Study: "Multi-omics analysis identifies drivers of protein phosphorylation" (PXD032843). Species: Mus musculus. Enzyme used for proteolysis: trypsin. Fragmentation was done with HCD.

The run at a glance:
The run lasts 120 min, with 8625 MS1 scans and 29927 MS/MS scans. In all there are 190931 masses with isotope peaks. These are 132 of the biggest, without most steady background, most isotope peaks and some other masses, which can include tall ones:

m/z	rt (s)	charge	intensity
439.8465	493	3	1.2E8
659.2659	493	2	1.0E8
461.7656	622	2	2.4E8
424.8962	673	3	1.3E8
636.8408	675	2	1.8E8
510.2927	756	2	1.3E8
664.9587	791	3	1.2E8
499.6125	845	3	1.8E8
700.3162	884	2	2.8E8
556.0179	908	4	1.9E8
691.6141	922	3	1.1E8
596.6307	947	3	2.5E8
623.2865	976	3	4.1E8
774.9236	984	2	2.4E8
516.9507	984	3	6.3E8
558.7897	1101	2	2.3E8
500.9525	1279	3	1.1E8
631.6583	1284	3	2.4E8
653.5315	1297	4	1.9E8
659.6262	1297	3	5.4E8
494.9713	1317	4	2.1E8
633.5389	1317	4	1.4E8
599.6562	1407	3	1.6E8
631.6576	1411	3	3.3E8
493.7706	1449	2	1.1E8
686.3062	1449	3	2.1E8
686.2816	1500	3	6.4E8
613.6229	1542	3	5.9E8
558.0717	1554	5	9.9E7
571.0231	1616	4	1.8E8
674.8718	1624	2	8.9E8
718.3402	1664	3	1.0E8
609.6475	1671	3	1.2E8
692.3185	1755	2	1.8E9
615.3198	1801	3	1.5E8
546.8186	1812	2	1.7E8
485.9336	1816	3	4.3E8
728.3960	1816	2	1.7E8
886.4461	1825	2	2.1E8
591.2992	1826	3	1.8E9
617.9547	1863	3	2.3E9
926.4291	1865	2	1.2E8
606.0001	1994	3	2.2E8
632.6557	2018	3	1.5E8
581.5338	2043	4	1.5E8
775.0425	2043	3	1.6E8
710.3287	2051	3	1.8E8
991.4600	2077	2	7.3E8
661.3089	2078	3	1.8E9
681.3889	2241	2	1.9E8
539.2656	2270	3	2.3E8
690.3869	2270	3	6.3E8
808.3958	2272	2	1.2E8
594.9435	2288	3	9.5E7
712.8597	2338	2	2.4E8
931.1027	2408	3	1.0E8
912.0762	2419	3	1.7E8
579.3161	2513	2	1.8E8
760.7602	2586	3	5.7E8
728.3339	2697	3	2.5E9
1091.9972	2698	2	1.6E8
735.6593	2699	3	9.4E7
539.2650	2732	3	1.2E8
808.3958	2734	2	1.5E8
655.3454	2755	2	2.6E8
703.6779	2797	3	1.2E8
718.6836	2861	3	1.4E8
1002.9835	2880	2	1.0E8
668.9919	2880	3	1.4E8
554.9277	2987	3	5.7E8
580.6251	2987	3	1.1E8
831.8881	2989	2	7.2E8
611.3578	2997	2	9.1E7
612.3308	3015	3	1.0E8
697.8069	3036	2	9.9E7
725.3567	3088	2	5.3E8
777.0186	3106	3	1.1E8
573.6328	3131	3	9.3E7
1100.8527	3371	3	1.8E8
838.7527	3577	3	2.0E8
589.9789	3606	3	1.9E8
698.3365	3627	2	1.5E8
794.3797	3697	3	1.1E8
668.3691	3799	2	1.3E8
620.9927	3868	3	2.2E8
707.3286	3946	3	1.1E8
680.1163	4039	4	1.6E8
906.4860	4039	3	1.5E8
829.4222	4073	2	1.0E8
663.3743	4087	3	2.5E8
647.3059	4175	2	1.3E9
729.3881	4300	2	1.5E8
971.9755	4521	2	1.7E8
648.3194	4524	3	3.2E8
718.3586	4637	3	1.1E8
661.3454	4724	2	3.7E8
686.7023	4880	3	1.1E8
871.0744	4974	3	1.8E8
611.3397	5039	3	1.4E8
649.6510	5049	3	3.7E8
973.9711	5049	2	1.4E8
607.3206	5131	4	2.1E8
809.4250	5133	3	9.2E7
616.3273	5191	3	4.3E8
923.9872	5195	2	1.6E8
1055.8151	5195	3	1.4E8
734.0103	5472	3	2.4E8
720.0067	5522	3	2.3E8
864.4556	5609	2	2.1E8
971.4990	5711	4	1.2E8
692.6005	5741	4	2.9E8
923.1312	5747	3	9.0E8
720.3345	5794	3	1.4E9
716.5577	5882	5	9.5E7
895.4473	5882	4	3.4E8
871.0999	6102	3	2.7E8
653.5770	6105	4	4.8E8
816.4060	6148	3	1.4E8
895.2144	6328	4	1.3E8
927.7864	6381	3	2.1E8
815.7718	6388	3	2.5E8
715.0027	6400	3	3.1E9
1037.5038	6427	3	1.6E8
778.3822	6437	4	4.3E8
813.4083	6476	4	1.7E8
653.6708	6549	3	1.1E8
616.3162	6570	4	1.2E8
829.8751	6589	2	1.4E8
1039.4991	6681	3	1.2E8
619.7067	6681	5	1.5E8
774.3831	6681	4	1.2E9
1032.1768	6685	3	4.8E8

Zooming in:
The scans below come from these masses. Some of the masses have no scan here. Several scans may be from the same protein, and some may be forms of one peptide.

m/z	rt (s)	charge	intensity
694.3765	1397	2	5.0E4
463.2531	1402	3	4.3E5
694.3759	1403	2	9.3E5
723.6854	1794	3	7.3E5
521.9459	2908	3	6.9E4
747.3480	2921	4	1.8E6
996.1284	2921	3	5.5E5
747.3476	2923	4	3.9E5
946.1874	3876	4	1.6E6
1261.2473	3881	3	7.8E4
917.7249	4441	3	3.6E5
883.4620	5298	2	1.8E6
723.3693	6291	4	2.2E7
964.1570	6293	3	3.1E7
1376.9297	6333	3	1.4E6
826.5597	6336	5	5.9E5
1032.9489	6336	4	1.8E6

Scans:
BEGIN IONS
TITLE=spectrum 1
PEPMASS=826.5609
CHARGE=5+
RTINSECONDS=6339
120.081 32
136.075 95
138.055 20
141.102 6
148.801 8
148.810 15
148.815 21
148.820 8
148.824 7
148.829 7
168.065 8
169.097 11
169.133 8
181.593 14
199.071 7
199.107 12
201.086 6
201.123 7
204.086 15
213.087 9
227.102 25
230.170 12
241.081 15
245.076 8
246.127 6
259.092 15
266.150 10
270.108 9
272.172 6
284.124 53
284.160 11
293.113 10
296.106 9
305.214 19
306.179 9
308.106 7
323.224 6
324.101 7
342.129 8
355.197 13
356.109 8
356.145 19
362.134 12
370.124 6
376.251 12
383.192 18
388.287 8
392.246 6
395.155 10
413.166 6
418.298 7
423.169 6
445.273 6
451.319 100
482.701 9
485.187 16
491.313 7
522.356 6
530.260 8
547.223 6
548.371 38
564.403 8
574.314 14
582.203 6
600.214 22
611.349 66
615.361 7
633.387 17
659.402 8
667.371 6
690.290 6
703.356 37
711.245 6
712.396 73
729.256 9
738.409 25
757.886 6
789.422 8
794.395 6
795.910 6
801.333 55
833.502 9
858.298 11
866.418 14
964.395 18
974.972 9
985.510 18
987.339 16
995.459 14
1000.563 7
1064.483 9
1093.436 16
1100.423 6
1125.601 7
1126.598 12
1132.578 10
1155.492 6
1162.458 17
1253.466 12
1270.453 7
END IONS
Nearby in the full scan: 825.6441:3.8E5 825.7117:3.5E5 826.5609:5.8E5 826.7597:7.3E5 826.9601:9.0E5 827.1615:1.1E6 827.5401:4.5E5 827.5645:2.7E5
Top hit: [+304.2071]-AS[+79.9663]EEYEC[+57.0215]YVIPEEEDEEEPADVFC[+57.0215]ITC[+57.0215]K[+304.2071] [90%]
Source protein: Fibronectin type III and SPRY domain-containing protein 2 (Fsd2, Q8BZ52)
Labelled peaks: 120.081 (immonium F), 136.075 (immonium Y), 141.102 (int(PA-CO)), 169.097 (int(PA)), 199.107 (int(PE-CO)), 227.102 (int(PE)), 241.081 (int(EE-H2O)), 245.076 (int(ED)), 259.092 (int(EE)), 284.124 (int(PAD)), 293.113 (int(EY)), 296.106 (int(C[+57.0215]Y-CO)), 305.214 (tag ion), 306.179 (y2²⁺), 308.106 (int(FC[+57.0215])), 324.101 (int(C[+57.0215]Y)), 356.145 (int(PEE)), 376.251 (b1), 383.192 (int(PADV)), 413.166 (int(EPAD)), 423.169 (int(C[+57.0215]YV)), 445.273 (b2-H3PO4), 451.319 (y1), 485.187 (int(PEEE)), 530.260 (int(PADVF)), 574.314 (b3-H3PO4), 600.214 (int(PEEED)), 611.349 (y2), 690.290 (int(PADVFC[+57.0215])), 703.356 (b4-H3PO4), 712.396 (y3), 729.256 (int(PEEEDE)), 757.886 (y10²⁺), 801.333 (b4), 866.418 (b5-H3PO4), 964.395 (b5), 985.510 (y5), 995.459 (b6-H3PO4), 1064.483 (y15-H2O²⁺), 1093.436 (b6), 1132.578 (y6), 1155.492 (b7-H3PO4), 1253.466 (b7)

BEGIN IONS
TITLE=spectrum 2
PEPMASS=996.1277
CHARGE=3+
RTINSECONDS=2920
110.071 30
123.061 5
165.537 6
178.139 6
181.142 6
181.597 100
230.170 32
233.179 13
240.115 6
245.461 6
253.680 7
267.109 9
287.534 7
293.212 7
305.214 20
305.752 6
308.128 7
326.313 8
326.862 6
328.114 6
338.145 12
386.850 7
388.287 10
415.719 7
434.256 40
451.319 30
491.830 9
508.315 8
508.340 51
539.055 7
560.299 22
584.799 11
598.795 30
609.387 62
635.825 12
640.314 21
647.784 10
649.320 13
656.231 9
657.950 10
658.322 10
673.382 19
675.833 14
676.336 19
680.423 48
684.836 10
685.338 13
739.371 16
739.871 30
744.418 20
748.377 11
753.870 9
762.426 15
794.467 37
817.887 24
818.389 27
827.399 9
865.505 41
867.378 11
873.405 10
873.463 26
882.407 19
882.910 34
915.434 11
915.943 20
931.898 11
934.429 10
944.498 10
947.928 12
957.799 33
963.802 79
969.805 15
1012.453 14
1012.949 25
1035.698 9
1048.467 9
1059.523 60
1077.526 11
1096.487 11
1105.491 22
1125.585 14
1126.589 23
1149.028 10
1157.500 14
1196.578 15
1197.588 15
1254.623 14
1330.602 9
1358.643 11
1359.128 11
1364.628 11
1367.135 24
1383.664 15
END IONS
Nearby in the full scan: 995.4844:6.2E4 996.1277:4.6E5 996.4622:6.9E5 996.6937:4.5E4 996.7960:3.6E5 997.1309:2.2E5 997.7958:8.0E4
Top hit: [+304.2071]-EGS[+79.9663]LAEADHTAHEEMEANATGK[+304.2071] [99%]
Source protein: SAFB-like transcription modulator (Sltm, Q8CH25)
Labelled peaks: 110.071 (immonium H), 267.109 (int(HE)), 305.214 (tag ion), 338.145 (int(AHE)), 434.256 (b1), 451.319 (y1), 508.340 (y2), 560.299 (b3-H3PO4), 598.795 (b9-H3PO4²⁺), 609.387 (y3), 647.784 (b9²⁺), 649.320 (b10-H3PO4²⁺), 673.382 (b4-H3PO4), 680.423 (y4), 684.836 (b11-H3PO4²⁺), 685.338 (b11-H3PO4²⁺ M+1), 744.418 (b5-H3PO4), 794.467 (y5), 817.887 (b13-H3PO4²⁺), 818.389 (b13-H3PO4²⁺ M+1), 865.505 (y6), 873.463 (b6-H3PO4), 882.407 (b14-H3PO4²⁺), 882.910 (b14-H3PO4²⁺ M+1), 915.434 (y14²⁺), 915.943 (y14²⁺ M+1), 944.498 (b7-H3PO4), 947.928 (b15-H3PO4²⁺), 1012.453 (b16-H3PO4²⁺), 1012.949 (b16-H3PO4²⁺ M+1), 1059.523 (b8-H3PO4), 1125.585 (y8), 1157.500 (b8), 1196.578 (b9-H3PO4), 1197.588 (b9-H3PO4 M+1), 1254.623 (y9), 1383.664 (y10)

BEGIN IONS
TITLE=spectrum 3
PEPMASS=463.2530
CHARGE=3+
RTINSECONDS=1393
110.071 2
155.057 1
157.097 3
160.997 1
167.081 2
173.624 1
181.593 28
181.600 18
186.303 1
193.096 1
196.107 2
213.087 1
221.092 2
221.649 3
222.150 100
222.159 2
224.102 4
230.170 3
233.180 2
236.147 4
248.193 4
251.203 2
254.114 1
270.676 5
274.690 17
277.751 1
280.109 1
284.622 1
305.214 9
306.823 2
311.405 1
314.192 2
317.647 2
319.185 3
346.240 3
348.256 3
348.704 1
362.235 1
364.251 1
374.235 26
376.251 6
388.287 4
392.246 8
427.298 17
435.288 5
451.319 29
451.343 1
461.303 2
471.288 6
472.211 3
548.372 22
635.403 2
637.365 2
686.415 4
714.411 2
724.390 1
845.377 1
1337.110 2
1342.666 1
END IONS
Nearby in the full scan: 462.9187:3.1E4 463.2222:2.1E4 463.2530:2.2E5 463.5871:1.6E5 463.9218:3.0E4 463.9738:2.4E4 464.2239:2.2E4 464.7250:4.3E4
Top hit: [+304.2071]-S[+79.9663]PPSSPK[+304.2071] [90%]
Source protein: Choline-phosphate cytidylyltransferase B (Pcyt1b, Q811Q9) (or a close relative)
Labelled peaks: 274.690 (y2²⁺), 305.214 (tag ion), 451.319 (y1), 471.288 (b2-H3PO4), 472.211 (b1), 548.372 (y2), 635.403 (y3)

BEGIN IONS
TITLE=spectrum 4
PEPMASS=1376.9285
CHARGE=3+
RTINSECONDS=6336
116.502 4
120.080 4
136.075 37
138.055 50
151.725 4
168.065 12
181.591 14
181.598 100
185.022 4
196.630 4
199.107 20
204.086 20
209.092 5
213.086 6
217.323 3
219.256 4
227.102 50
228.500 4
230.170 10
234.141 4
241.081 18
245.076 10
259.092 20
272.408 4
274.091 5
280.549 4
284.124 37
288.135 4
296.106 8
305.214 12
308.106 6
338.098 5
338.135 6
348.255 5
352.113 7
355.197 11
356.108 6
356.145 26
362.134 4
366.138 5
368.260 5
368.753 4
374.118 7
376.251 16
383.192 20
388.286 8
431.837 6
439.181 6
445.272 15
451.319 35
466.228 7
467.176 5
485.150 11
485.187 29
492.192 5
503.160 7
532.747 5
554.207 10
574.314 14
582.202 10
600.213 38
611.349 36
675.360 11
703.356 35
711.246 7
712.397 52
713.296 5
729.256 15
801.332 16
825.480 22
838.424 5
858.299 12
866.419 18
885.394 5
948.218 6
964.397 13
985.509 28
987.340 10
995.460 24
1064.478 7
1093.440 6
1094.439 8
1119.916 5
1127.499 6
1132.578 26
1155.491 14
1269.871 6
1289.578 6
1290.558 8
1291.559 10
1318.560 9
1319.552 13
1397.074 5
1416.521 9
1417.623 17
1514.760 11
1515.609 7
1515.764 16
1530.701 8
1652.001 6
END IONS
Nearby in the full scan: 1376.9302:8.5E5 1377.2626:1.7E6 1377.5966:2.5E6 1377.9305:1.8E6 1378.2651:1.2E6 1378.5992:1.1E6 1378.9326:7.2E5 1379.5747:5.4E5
Same neutral mass as scan 1, in a different charge state and at about the same time. Recurring here: that scan's b4, b5, b6, y1, y2, y3, y5 and y6.
Top hit: [+304.2071]-AS[+79.9663]EEYEC[+57.0215]YVIPEEEDEEEPADVFC[+57.0215]ITC[+57.0215]K[+304.2071] [99%]
Source protein: Fibronectin type III and SPRY domain-containing protein 2 (Fsd2, Q8BZ52)
Labelled peaks: 120.080 (immonium F), 136.075 (immonium Y), 284.124 (int(PAD)), 305.214 (tag ion), 338.135 (int(PEE-H2O)), 348.255 (a1), 356.108 (int(EED-H2O)), 356.145 (int(PEE)), 374.118 (int(EED)), 376.251 (b1), 383.192 (int(PADV)), 445.272 (b2-H3PO4), 451.319 (y1), 485.187 (int(PEEE)), 503.160 (int(EEED)), 574.314 (b3-H3PO4), 600.213 (int(PEEED)), 611.349 (y2), 703.356 (b4-H3PO4), 712.397 (y3), 729.256 (int(PEEEDE)), 801.332 (b4), 825.480 (y4), 866.419 (b5-H3PO4), 964.397 (b5), 985.509 (y5), 995.460 (b6-H3PO4), 1064.478 (y15-H2O²⁺), 1093.440 (b6), 1094.439 (b6 M+1), 1132.578 (y6), 1155.491 (b7-H3PO4), 1318.560 (b8-H3PO4), 1319.552 (b8-H3PO4 M+1), 1416.521 (b8), 1417.623 (b9-H3PO4), 1514.760 (y10), 1515.609 (b9), 1515.764 (y10 M+1), 1530.701 (b10-H3PO4)

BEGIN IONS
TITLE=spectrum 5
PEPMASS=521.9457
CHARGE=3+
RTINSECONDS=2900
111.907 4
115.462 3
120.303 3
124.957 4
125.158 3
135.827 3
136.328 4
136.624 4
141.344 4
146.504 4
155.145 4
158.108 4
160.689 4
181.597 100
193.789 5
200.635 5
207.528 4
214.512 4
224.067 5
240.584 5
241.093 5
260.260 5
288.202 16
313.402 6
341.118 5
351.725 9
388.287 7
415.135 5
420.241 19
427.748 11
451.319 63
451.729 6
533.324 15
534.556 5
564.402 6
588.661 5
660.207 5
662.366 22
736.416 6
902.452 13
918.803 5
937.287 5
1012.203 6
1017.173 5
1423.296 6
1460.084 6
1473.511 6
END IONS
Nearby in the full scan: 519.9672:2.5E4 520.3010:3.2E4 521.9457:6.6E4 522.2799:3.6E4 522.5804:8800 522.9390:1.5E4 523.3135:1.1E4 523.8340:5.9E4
Top hit: [+304.2071]-DLEGNS[+79.9663]LK[+304.2071] [70%] or another sequence or form [30%]
Source protein: Protocadherin-19 (Pcdh19, Q80TF3), if the peptide is right
Labelled peaks: 420.241 (b1), 451.319 (y1), 533.324 (b2), 564.402 (y2), 662.366 (b3)

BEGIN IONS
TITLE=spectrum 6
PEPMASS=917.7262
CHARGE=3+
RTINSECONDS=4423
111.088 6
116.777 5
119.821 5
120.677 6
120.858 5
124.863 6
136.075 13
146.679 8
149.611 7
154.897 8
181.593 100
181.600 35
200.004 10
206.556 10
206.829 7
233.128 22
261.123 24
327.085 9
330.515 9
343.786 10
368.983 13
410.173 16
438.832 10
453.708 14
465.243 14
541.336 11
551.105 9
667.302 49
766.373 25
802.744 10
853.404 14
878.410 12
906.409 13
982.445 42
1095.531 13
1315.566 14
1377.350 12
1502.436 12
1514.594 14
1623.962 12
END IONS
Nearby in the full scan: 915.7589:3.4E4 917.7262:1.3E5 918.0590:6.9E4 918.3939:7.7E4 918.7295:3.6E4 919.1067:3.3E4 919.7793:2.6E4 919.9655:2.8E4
Top hit: [+304.2071]-C[+57.0215]SDVSELSSS[+79.9663]PPGPYHQEPYM [60%] or [+304.2071]-C[+57.0215]SDVSELSS[+79.9663]SPPGPYHQEPYM [15%] or [+304.2071]-C[+57.0215]SDVSELS[+79.9663]SSPPGPYHQEPYM [10%]
Source protein: 5'-AMP-activated protein kinase subunit beta-1 (Prkab1, Q9R078)
Labelled peaks for the first candidate: 136.075 (immonium Y), 410.173 (y3), 465.243 (b1), 667.302 (b3), 766.373 (b4), 853.404 (b5), 982.445 (b6), 1095.531 (b7), 1315.566 (y11)

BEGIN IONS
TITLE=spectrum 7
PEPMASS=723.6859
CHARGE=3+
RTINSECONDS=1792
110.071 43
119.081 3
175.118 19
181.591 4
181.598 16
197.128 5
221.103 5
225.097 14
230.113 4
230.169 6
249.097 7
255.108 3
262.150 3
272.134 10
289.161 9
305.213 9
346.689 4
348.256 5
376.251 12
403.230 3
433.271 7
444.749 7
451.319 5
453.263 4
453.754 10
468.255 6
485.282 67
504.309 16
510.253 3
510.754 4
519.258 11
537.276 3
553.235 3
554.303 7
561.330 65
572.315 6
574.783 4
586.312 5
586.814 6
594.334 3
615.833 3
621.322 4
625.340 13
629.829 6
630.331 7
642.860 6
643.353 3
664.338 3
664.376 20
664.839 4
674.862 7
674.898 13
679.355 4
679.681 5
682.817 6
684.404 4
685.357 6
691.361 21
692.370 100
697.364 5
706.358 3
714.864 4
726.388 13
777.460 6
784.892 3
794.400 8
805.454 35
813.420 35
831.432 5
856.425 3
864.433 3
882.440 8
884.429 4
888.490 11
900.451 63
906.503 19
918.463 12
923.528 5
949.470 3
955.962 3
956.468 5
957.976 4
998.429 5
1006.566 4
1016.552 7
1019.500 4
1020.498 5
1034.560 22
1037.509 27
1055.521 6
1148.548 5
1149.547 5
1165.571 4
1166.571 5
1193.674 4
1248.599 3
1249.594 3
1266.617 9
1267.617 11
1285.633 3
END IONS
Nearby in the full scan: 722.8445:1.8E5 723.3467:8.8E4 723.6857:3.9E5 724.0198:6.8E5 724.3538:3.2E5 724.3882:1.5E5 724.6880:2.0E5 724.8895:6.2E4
Top hit: [+304.2071]-AGAGMITQHSST[+79.9663]ASPVNR [55%] or [+304.2071]-AGAGMITQHSSTAS[+79.9663]PVNR [30%] or [+304.2071]-AGAGMITQHSS[+79.9663]TASPVNR [10%]
Source protein: SAFB-like transcription modulator (Sltm, Q8CH25)
Labelled peaks for the first candidate: 110.071 (immonium H), 175.118 (y1), 197.128 (int(PV)), 225.097 (int(HS)), 230.113 (int(TQ)), 272.134 (y2-NH3), 289.161 (y2), 305.213 (tag ion), 348.256 (a1), 376.251 (b1), 433.271 (b2), 468.255 (y4-NH3), 485.282 (y4), 504.309 (b3), 519.258 (y10-H3PO4²⁺), 554.303 (y5-H2O), 561.330 (b4), 572.315 (y5), 586.312 (b9²⁺), 586.814 (b9²⁺ M+1), 625.340 (y6-H2O), 629.829 (b10²⁺), 630.331 (b10²⁺ M+1), 643.353 (y6), 664.338 (b11-H2O²⁺), 664.376 (a5), 692.370 (b5), 714.864 (b12-H3PO4²⁺), 726.388 (y7-H3PO4), 777.460 (a6), 805.454 (b6), 813.420 (y8-H3PO4), 888.490 (b7-H2O), 900.451 (y9-H3PO4), 906.503 (b7), 998.429 (y9), 1006.566 (a8), 1016.552 (b8-H2O), 1034.560 (b8), 1037.509 (y10-H3PO4), 1165.571 (y11-H3PO4), 1166.571 (y11-H3PO4 M+1), 1266.617 (y12-H3PO4), 1267.617 (y12-H3PO4 M+1)

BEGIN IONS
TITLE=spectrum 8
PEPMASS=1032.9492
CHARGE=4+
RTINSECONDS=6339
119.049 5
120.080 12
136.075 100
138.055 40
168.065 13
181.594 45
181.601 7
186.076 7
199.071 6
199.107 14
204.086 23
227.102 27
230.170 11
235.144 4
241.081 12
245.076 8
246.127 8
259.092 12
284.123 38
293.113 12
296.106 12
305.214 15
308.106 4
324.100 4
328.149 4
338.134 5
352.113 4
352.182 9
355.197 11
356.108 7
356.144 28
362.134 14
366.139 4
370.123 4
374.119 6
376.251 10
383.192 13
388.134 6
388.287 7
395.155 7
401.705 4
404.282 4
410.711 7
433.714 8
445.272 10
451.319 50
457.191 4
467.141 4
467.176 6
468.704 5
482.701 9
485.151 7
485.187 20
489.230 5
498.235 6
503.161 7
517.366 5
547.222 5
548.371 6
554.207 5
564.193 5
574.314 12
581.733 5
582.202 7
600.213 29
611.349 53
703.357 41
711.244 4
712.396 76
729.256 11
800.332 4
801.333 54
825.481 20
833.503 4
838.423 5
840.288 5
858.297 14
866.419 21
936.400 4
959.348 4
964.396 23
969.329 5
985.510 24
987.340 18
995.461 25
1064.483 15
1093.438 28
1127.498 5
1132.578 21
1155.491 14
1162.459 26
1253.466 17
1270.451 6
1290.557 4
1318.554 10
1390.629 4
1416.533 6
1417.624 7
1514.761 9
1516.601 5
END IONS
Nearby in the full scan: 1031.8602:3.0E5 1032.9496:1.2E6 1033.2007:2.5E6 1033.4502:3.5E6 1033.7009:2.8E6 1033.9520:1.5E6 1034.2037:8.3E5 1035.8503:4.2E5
Same neutral mass as scan 1, in a different charge state and at about the same time. Shared peaks include that scan's b5, b6, b7, y1, y2, y3, y5 and y6.
Top hit: [+304.2071]-AS[+79.9663]EEYEC[+57.0215]YVIPEEEDEEEPADVFC[+57.0215]ITC[+57.0215]K[+304.2071] [99%]
Source protein: Fibronectin type III and SPRY domain-containing protein 2 (Fsd2, Q8BZ52)
Labelled peaks: 120.080 (immonium F), 136.075 (immonium Y), 199.107 (int(PE-CO)), 227.102 (int(PE)), 241.081 (int(EE-H2O)), 245.076 (int(ED)), 259.092 (int(EE)), 284.123 (int(PAD)), 293.113 (int(EY)), 296.106 (int(C[+57.0215]Y-CO)), 305.214 (tag ion), 308.106 (int(FC[+57.0215])), 324.100 (int(C[+57.0215]Y)), 338.134 (int(PEE-H2O)), 356.108 (int(EED-H2O)), 356.144 (int(PEE)), 370.123 (int(EEE-H2O)), 374.119 (int(EED)), 376.251 (b1), 383.192 (int(PADV)), 388.134 (int(EEE)), 445.272 (b2-H3PO4), 451.319 (y1), 485.187 (int(PEEE)), 503.161 (int(EEED)), 574.314 (b3-H3PO4), 600.213 (int(PEEED)), 611.349 (y2), 703.357 (b4-H3PO4), 712.396 (y3), 729.256 (int(PEEEDE)), 801.333 (b4), 825.481 (y4), 866.419 (b5-H3PO4), 936.400 (a5), 964.396 (b5), 985.510 (y5), 995.461 (b6-H3PO4), 1064.483 (y15-H2O²⁺), 1093.438 (b6), 1132.578 (y6), 1155.491 (b7-H3PO4), 1253.466 (b7), 1318.554 (b8-H3PO4), 1416.533 (b8), 1417.624 (b9-H3PO4), 1514.761 (y10)

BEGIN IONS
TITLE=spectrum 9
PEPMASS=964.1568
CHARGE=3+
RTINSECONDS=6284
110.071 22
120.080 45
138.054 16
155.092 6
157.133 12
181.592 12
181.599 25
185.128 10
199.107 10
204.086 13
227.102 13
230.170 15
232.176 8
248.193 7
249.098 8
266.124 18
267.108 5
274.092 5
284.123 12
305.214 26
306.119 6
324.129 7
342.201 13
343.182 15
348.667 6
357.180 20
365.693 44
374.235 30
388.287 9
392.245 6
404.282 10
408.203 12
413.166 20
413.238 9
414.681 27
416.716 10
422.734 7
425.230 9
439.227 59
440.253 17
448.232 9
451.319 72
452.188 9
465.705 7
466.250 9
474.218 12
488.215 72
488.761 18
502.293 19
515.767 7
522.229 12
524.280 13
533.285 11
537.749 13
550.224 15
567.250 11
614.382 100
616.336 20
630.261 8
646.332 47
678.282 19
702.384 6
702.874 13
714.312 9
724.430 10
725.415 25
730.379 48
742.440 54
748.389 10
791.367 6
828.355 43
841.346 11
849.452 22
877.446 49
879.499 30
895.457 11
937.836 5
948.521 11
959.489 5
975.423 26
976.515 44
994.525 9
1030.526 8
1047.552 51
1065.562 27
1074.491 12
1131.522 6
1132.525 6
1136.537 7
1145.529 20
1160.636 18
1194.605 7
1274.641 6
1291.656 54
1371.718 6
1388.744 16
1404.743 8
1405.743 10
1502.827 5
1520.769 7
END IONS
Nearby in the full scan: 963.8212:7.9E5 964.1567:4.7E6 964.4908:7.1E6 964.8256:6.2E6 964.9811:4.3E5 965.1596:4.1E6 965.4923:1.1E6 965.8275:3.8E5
Top hit: [+304.2071]-S[+79.9663]QNNFVAILDLPEGEHQYK[+304.2071] [99%]
Source protein: 5'-AMP-activated protein kinase subunit beta-1 (Prkab1, Q9R078)
Labelled peaks: 110.071 (immonium H), 120.080 (immonium F), 157.133 (int(AI-CO)), 185.128 (int(AI)), 199.107 (int(PE-CO)), 227.102 (int(PE)), 249.098 (int(EH-H2O)), 266.124 (int(HQ)), 267.108 (int(EH)), 284.123 (int(PEG)), 305.214 (tag ion), 306.119 (int(GEH-H2O)), 324.129 (int(GEH)), 342.201 (int(ILD)), 413.166 (int(PEGE)), 413.238 (int(AILD)), 440.253 (y4²⁺), 451.319 (y1), 452.188 (int(GEHQ)), 502.293 (b2-H3PO4), 524.280 (y6-H2O²⁺), 533.285 (y6²⁺), 550.224 (int(PEGEH)), 614.382 (y2), 616.336 (b3-H3PO4), 646.332 (y8²⁺), 678.282 (int(PEGEHQ)), 702.874 (y9²⁺), 714.312 (b3), 724.430 (y3-H2O), 725.415 (y3-NH3), 730.379 (b4-H3PO4), 742.440 (y3), 828.355 (b4), 877.446 (b5-H3PO4), 879.499 (y4), 975.423 (b5), 976.515 (b6-H3PO4), 1047.552 (b7-H3PO4), 1065.562 (y6), 1074.491 (b6), 1145.529 (b7), 1160.636 (b8-H3PO4), 1194.605 (y7), 1274.641 (y8-NH3), 1291.656 (y8), 1388.744 (b10-H3PO4), 1404.743 (y9), 1405.743 (y9 M+1)

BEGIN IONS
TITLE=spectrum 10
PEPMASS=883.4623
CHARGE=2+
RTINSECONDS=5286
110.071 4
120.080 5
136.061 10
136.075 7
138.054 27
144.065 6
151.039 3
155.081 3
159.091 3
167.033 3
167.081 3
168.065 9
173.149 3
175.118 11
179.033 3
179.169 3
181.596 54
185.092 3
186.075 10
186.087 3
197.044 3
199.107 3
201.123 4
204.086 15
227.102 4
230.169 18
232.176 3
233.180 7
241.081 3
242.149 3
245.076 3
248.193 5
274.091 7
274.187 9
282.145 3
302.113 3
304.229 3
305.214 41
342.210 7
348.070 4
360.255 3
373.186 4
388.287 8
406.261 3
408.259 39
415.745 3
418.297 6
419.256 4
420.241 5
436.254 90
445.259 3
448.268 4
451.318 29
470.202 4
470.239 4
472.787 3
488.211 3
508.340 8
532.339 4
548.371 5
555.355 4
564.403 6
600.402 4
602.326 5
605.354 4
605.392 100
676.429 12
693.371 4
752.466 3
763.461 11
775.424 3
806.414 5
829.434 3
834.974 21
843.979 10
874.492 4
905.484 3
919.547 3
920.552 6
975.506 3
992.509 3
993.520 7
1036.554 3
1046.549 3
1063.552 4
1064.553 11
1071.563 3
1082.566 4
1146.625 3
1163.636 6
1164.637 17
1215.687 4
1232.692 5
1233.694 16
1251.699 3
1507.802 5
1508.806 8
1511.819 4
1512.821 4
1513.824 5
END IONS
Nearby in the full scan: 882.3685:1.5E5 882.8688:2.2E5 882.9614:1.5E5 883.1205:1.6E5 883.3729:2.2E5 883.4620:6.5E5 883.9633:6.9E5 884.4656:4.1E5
Top hit: [+304.2071]-MPS[+79.9663]FGVSAPGK[+304.2071] [99%]
Source protein: AHNAK nucleoprotein 2 (Ahnak2, A0A7N9VR94)
Labelled peaks: 120.080 (immonium F), 305.214 (tag ion), 408.259 (a1), 436.254 (b1), 451.318 (y1), 508.340 (y2), 602.326 (b3-H3PO4), 605.392 (y3), 676.429 (y4), 763.461 (y5), 806.414 (b5-H3PO4), 905.484 (b6-H3PO4), 919.547 (y7), 992.509 (b7-H3PO4), 1063.552 (b8-H3PO4), 1232.692 (y10-H3PO4)

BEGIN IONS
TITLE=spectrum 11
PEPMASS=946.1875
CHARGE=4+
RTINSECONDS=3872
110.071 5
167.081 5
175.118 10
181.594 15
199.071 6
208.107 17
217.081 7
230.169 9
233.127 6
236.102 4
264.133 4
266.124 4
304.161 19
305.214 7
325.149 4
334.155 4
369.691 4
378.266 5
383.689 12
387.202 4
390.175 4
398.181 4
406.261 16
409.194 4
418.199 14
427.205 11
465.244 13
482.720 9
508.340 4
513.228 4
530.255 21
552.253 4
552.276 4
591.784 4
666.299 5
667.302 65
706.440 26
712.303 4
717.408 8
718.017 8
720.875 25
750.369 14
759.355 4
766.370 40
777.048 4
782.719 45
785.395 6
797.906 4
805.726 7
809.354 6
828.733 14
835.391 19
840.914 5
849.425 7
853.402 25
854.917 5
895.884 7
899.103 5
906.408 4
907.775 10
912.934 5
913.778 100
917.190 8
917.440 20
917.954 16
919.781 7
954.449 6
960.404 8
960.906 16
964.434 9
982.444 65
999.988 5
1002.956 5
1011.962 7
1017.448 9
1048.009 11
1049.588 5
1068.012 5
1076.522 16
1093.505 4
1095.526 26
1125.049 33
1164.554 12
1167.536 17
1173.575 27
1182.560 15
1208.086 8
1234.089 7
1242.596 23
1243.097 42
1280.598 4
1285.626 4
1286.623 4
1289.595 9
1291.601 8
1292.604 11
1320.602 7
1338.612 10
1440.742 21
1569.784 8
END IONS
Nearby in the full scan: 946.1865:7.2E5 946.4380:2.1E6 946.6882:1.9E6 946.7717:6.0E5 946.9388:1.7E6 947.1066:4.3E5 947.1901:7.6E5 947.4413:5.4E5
Top hit: [+304.2071]-C[+57.0215]SDVSELSSS[+79.9663]PPGPYHQEPYMSK[+304.2071]PEER [95%]
Source protein: 5'-AMP-activated protein kinase subunit beta-1 (Prkab1, Q9R078)
Labelled peaks: 110.071 (immonium H), 175.118 (y1), 199.071 (int(SE-H2O)), 217.081 (int(SE)), 266.124 (int(HQ)), 304.161 (y2), 305.214 (tag ion), 398.181 (int(PYH)), 465.244 (b1), 513.228 (y4-NH3), 530.255 (y4), 552.253 (int(PGPYH)), 552.276 (b2), 667.302 (b3), 718.017 (y15³⁺), 720.875 (y9²⁺), 750.369 (y16³⁺), 766.370 (b4), 782.719 (y17³⁺), 785.395 (y10²⁺), 835.391 (b5-H2O), 840.914 (y11-NH3²⁺), 849.425 (y11²⁺), 853.402 (b5), 917.954 (y12²⁺), 954.449 (a6), 964.434 (b6-H2O), 982.444 (b6), 1048.009 (y14²⁺), 1049.588 (y6), 1068.012 (y15-NH3²⁺), 1076.522 (y15²⁺), 1095.526 (b7), 1125.049 (y16²⁺), 1164.554 (b8-H2O), 1173.575 (y17²⁺), 1182.560 (b8), 1208.086 (y18-H3PO4²⁺), 1338.612 (b10-H3PO4), 1440.742 (y9), 1569.784 (y10)

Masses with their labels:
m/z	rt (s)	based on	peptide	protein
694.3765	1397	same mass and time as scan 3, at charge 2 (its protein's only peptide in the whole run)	[+304.2071]-S[+79.9663]PPSSPK[+304.2071]	Pcyt1b (or a close relative) (rests on one peptide)
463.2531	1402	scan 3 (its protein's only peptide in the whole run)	[+304.2071]-S[+79.9663]PPSSPK[+304.2071]	Pcyt1b (or a close relative) (rests on one peptide)
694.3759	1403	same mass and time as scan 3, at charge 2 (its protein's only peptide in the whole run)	[+304.2071]-S[+79.9663]PPSSPK[+304.2071]	Pcyt1b (or a close relative) (rests on one peptide)
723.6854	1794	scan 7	[+304.2071]-AGAGMITQHSST[+79.9663]ASPVNR (site uncertain)	Sltm
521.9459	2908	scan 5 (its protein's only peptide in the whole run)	[+304.2071]-DLEGNS[+79.9663]LK[+304.2071] (uncertain)	Pcdh19, if the peptide is right (rests on one peptide)
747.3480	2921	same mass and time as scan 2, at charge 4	[+304.2071]-EGS[+79.9663]LAEADHTAHEEMEANATGK[+304.2071]	Sltm
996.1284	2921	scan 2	[+304.2071]-EGS[+79.9663]LAEADHTAHEEMEANATGK[+304.2071]	Sltm
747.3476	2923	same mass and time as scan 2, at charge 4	[+304.2071]-EGS[+79.9663]LAEADHTAHEEMEANATGK[+304.2071]	Sltm
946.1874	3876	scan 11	[+304.2071]-C[+57.0215]SDVSELSSS[+79.9663]PPGPYHQEPYMSK[+304.2071]PEER	Prkab1
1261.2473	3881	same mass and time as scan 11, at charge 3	[+304.2071]-C[+57.0215]SDVSELSSS[+79.9663]PPGPYHQEPYMSK[+304.2071]PEER	Prkab1
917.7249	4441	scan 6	[+304.2071]-C[+57.0215]SDVSELSSS[+79.9663]PPGPYHQEPYM (site uncertain)	Prkab1
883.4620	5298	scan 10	[+304.2071]-MPS[+79.9663]FGVSAPGK[+304.2071]	Ahnak2
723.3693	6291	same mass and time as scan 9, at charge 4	[+304.2071]-S[+79.9663]QNNFVAILDLPEGEHQYK[+304.2071]	Prkab1
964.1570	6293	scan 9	[+304.2071]-S[+79.9663]QNNFVAILDLPEGEHQYK[+304.2071]	Prkab1
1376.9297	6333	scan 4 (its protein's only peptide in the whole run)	[+304.2071]-AS[+79.9663]EEYEC[+57.0215]YVIPEEEDEEEPADVFC[+57.0215]ITC[+57.0215]K[+304.2071]	Fsd2 (rests on one peptide)
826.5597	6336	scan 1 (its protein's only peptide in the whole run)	[+304.2071]-AS[+79.9663]EEYEC[+57.0215]YVIPEEEDEEEPADVFC[+57.0215]ITC[+57.0215]K[+304.2071]	Fsd2 (rests on one peptide)
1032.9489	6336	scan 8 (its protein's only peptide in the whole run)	[+304.2071]-AS[+79.9663]EEYEC[+57.0215]YVIPEEEDEEEPADVFC[+57.0215]ITC[+57.0215]K[+304.2071]	Fsd2 (rests on one peptide)

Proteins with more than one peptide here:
- Scans 2 and 7: 2 peptides of SAFB-like transcription modulator (Sltm, Q8CH25). These scans cover residues 215-236 and 986-1003 of its 1031 residues.
- Scans 6, 9 and 11: 3 peptides of 5'-AMP-activated protein kinase subunit beta-1 (Prkab1, Q9R078). These scans cover residues 108-126 and 173-199 of its 270 residues.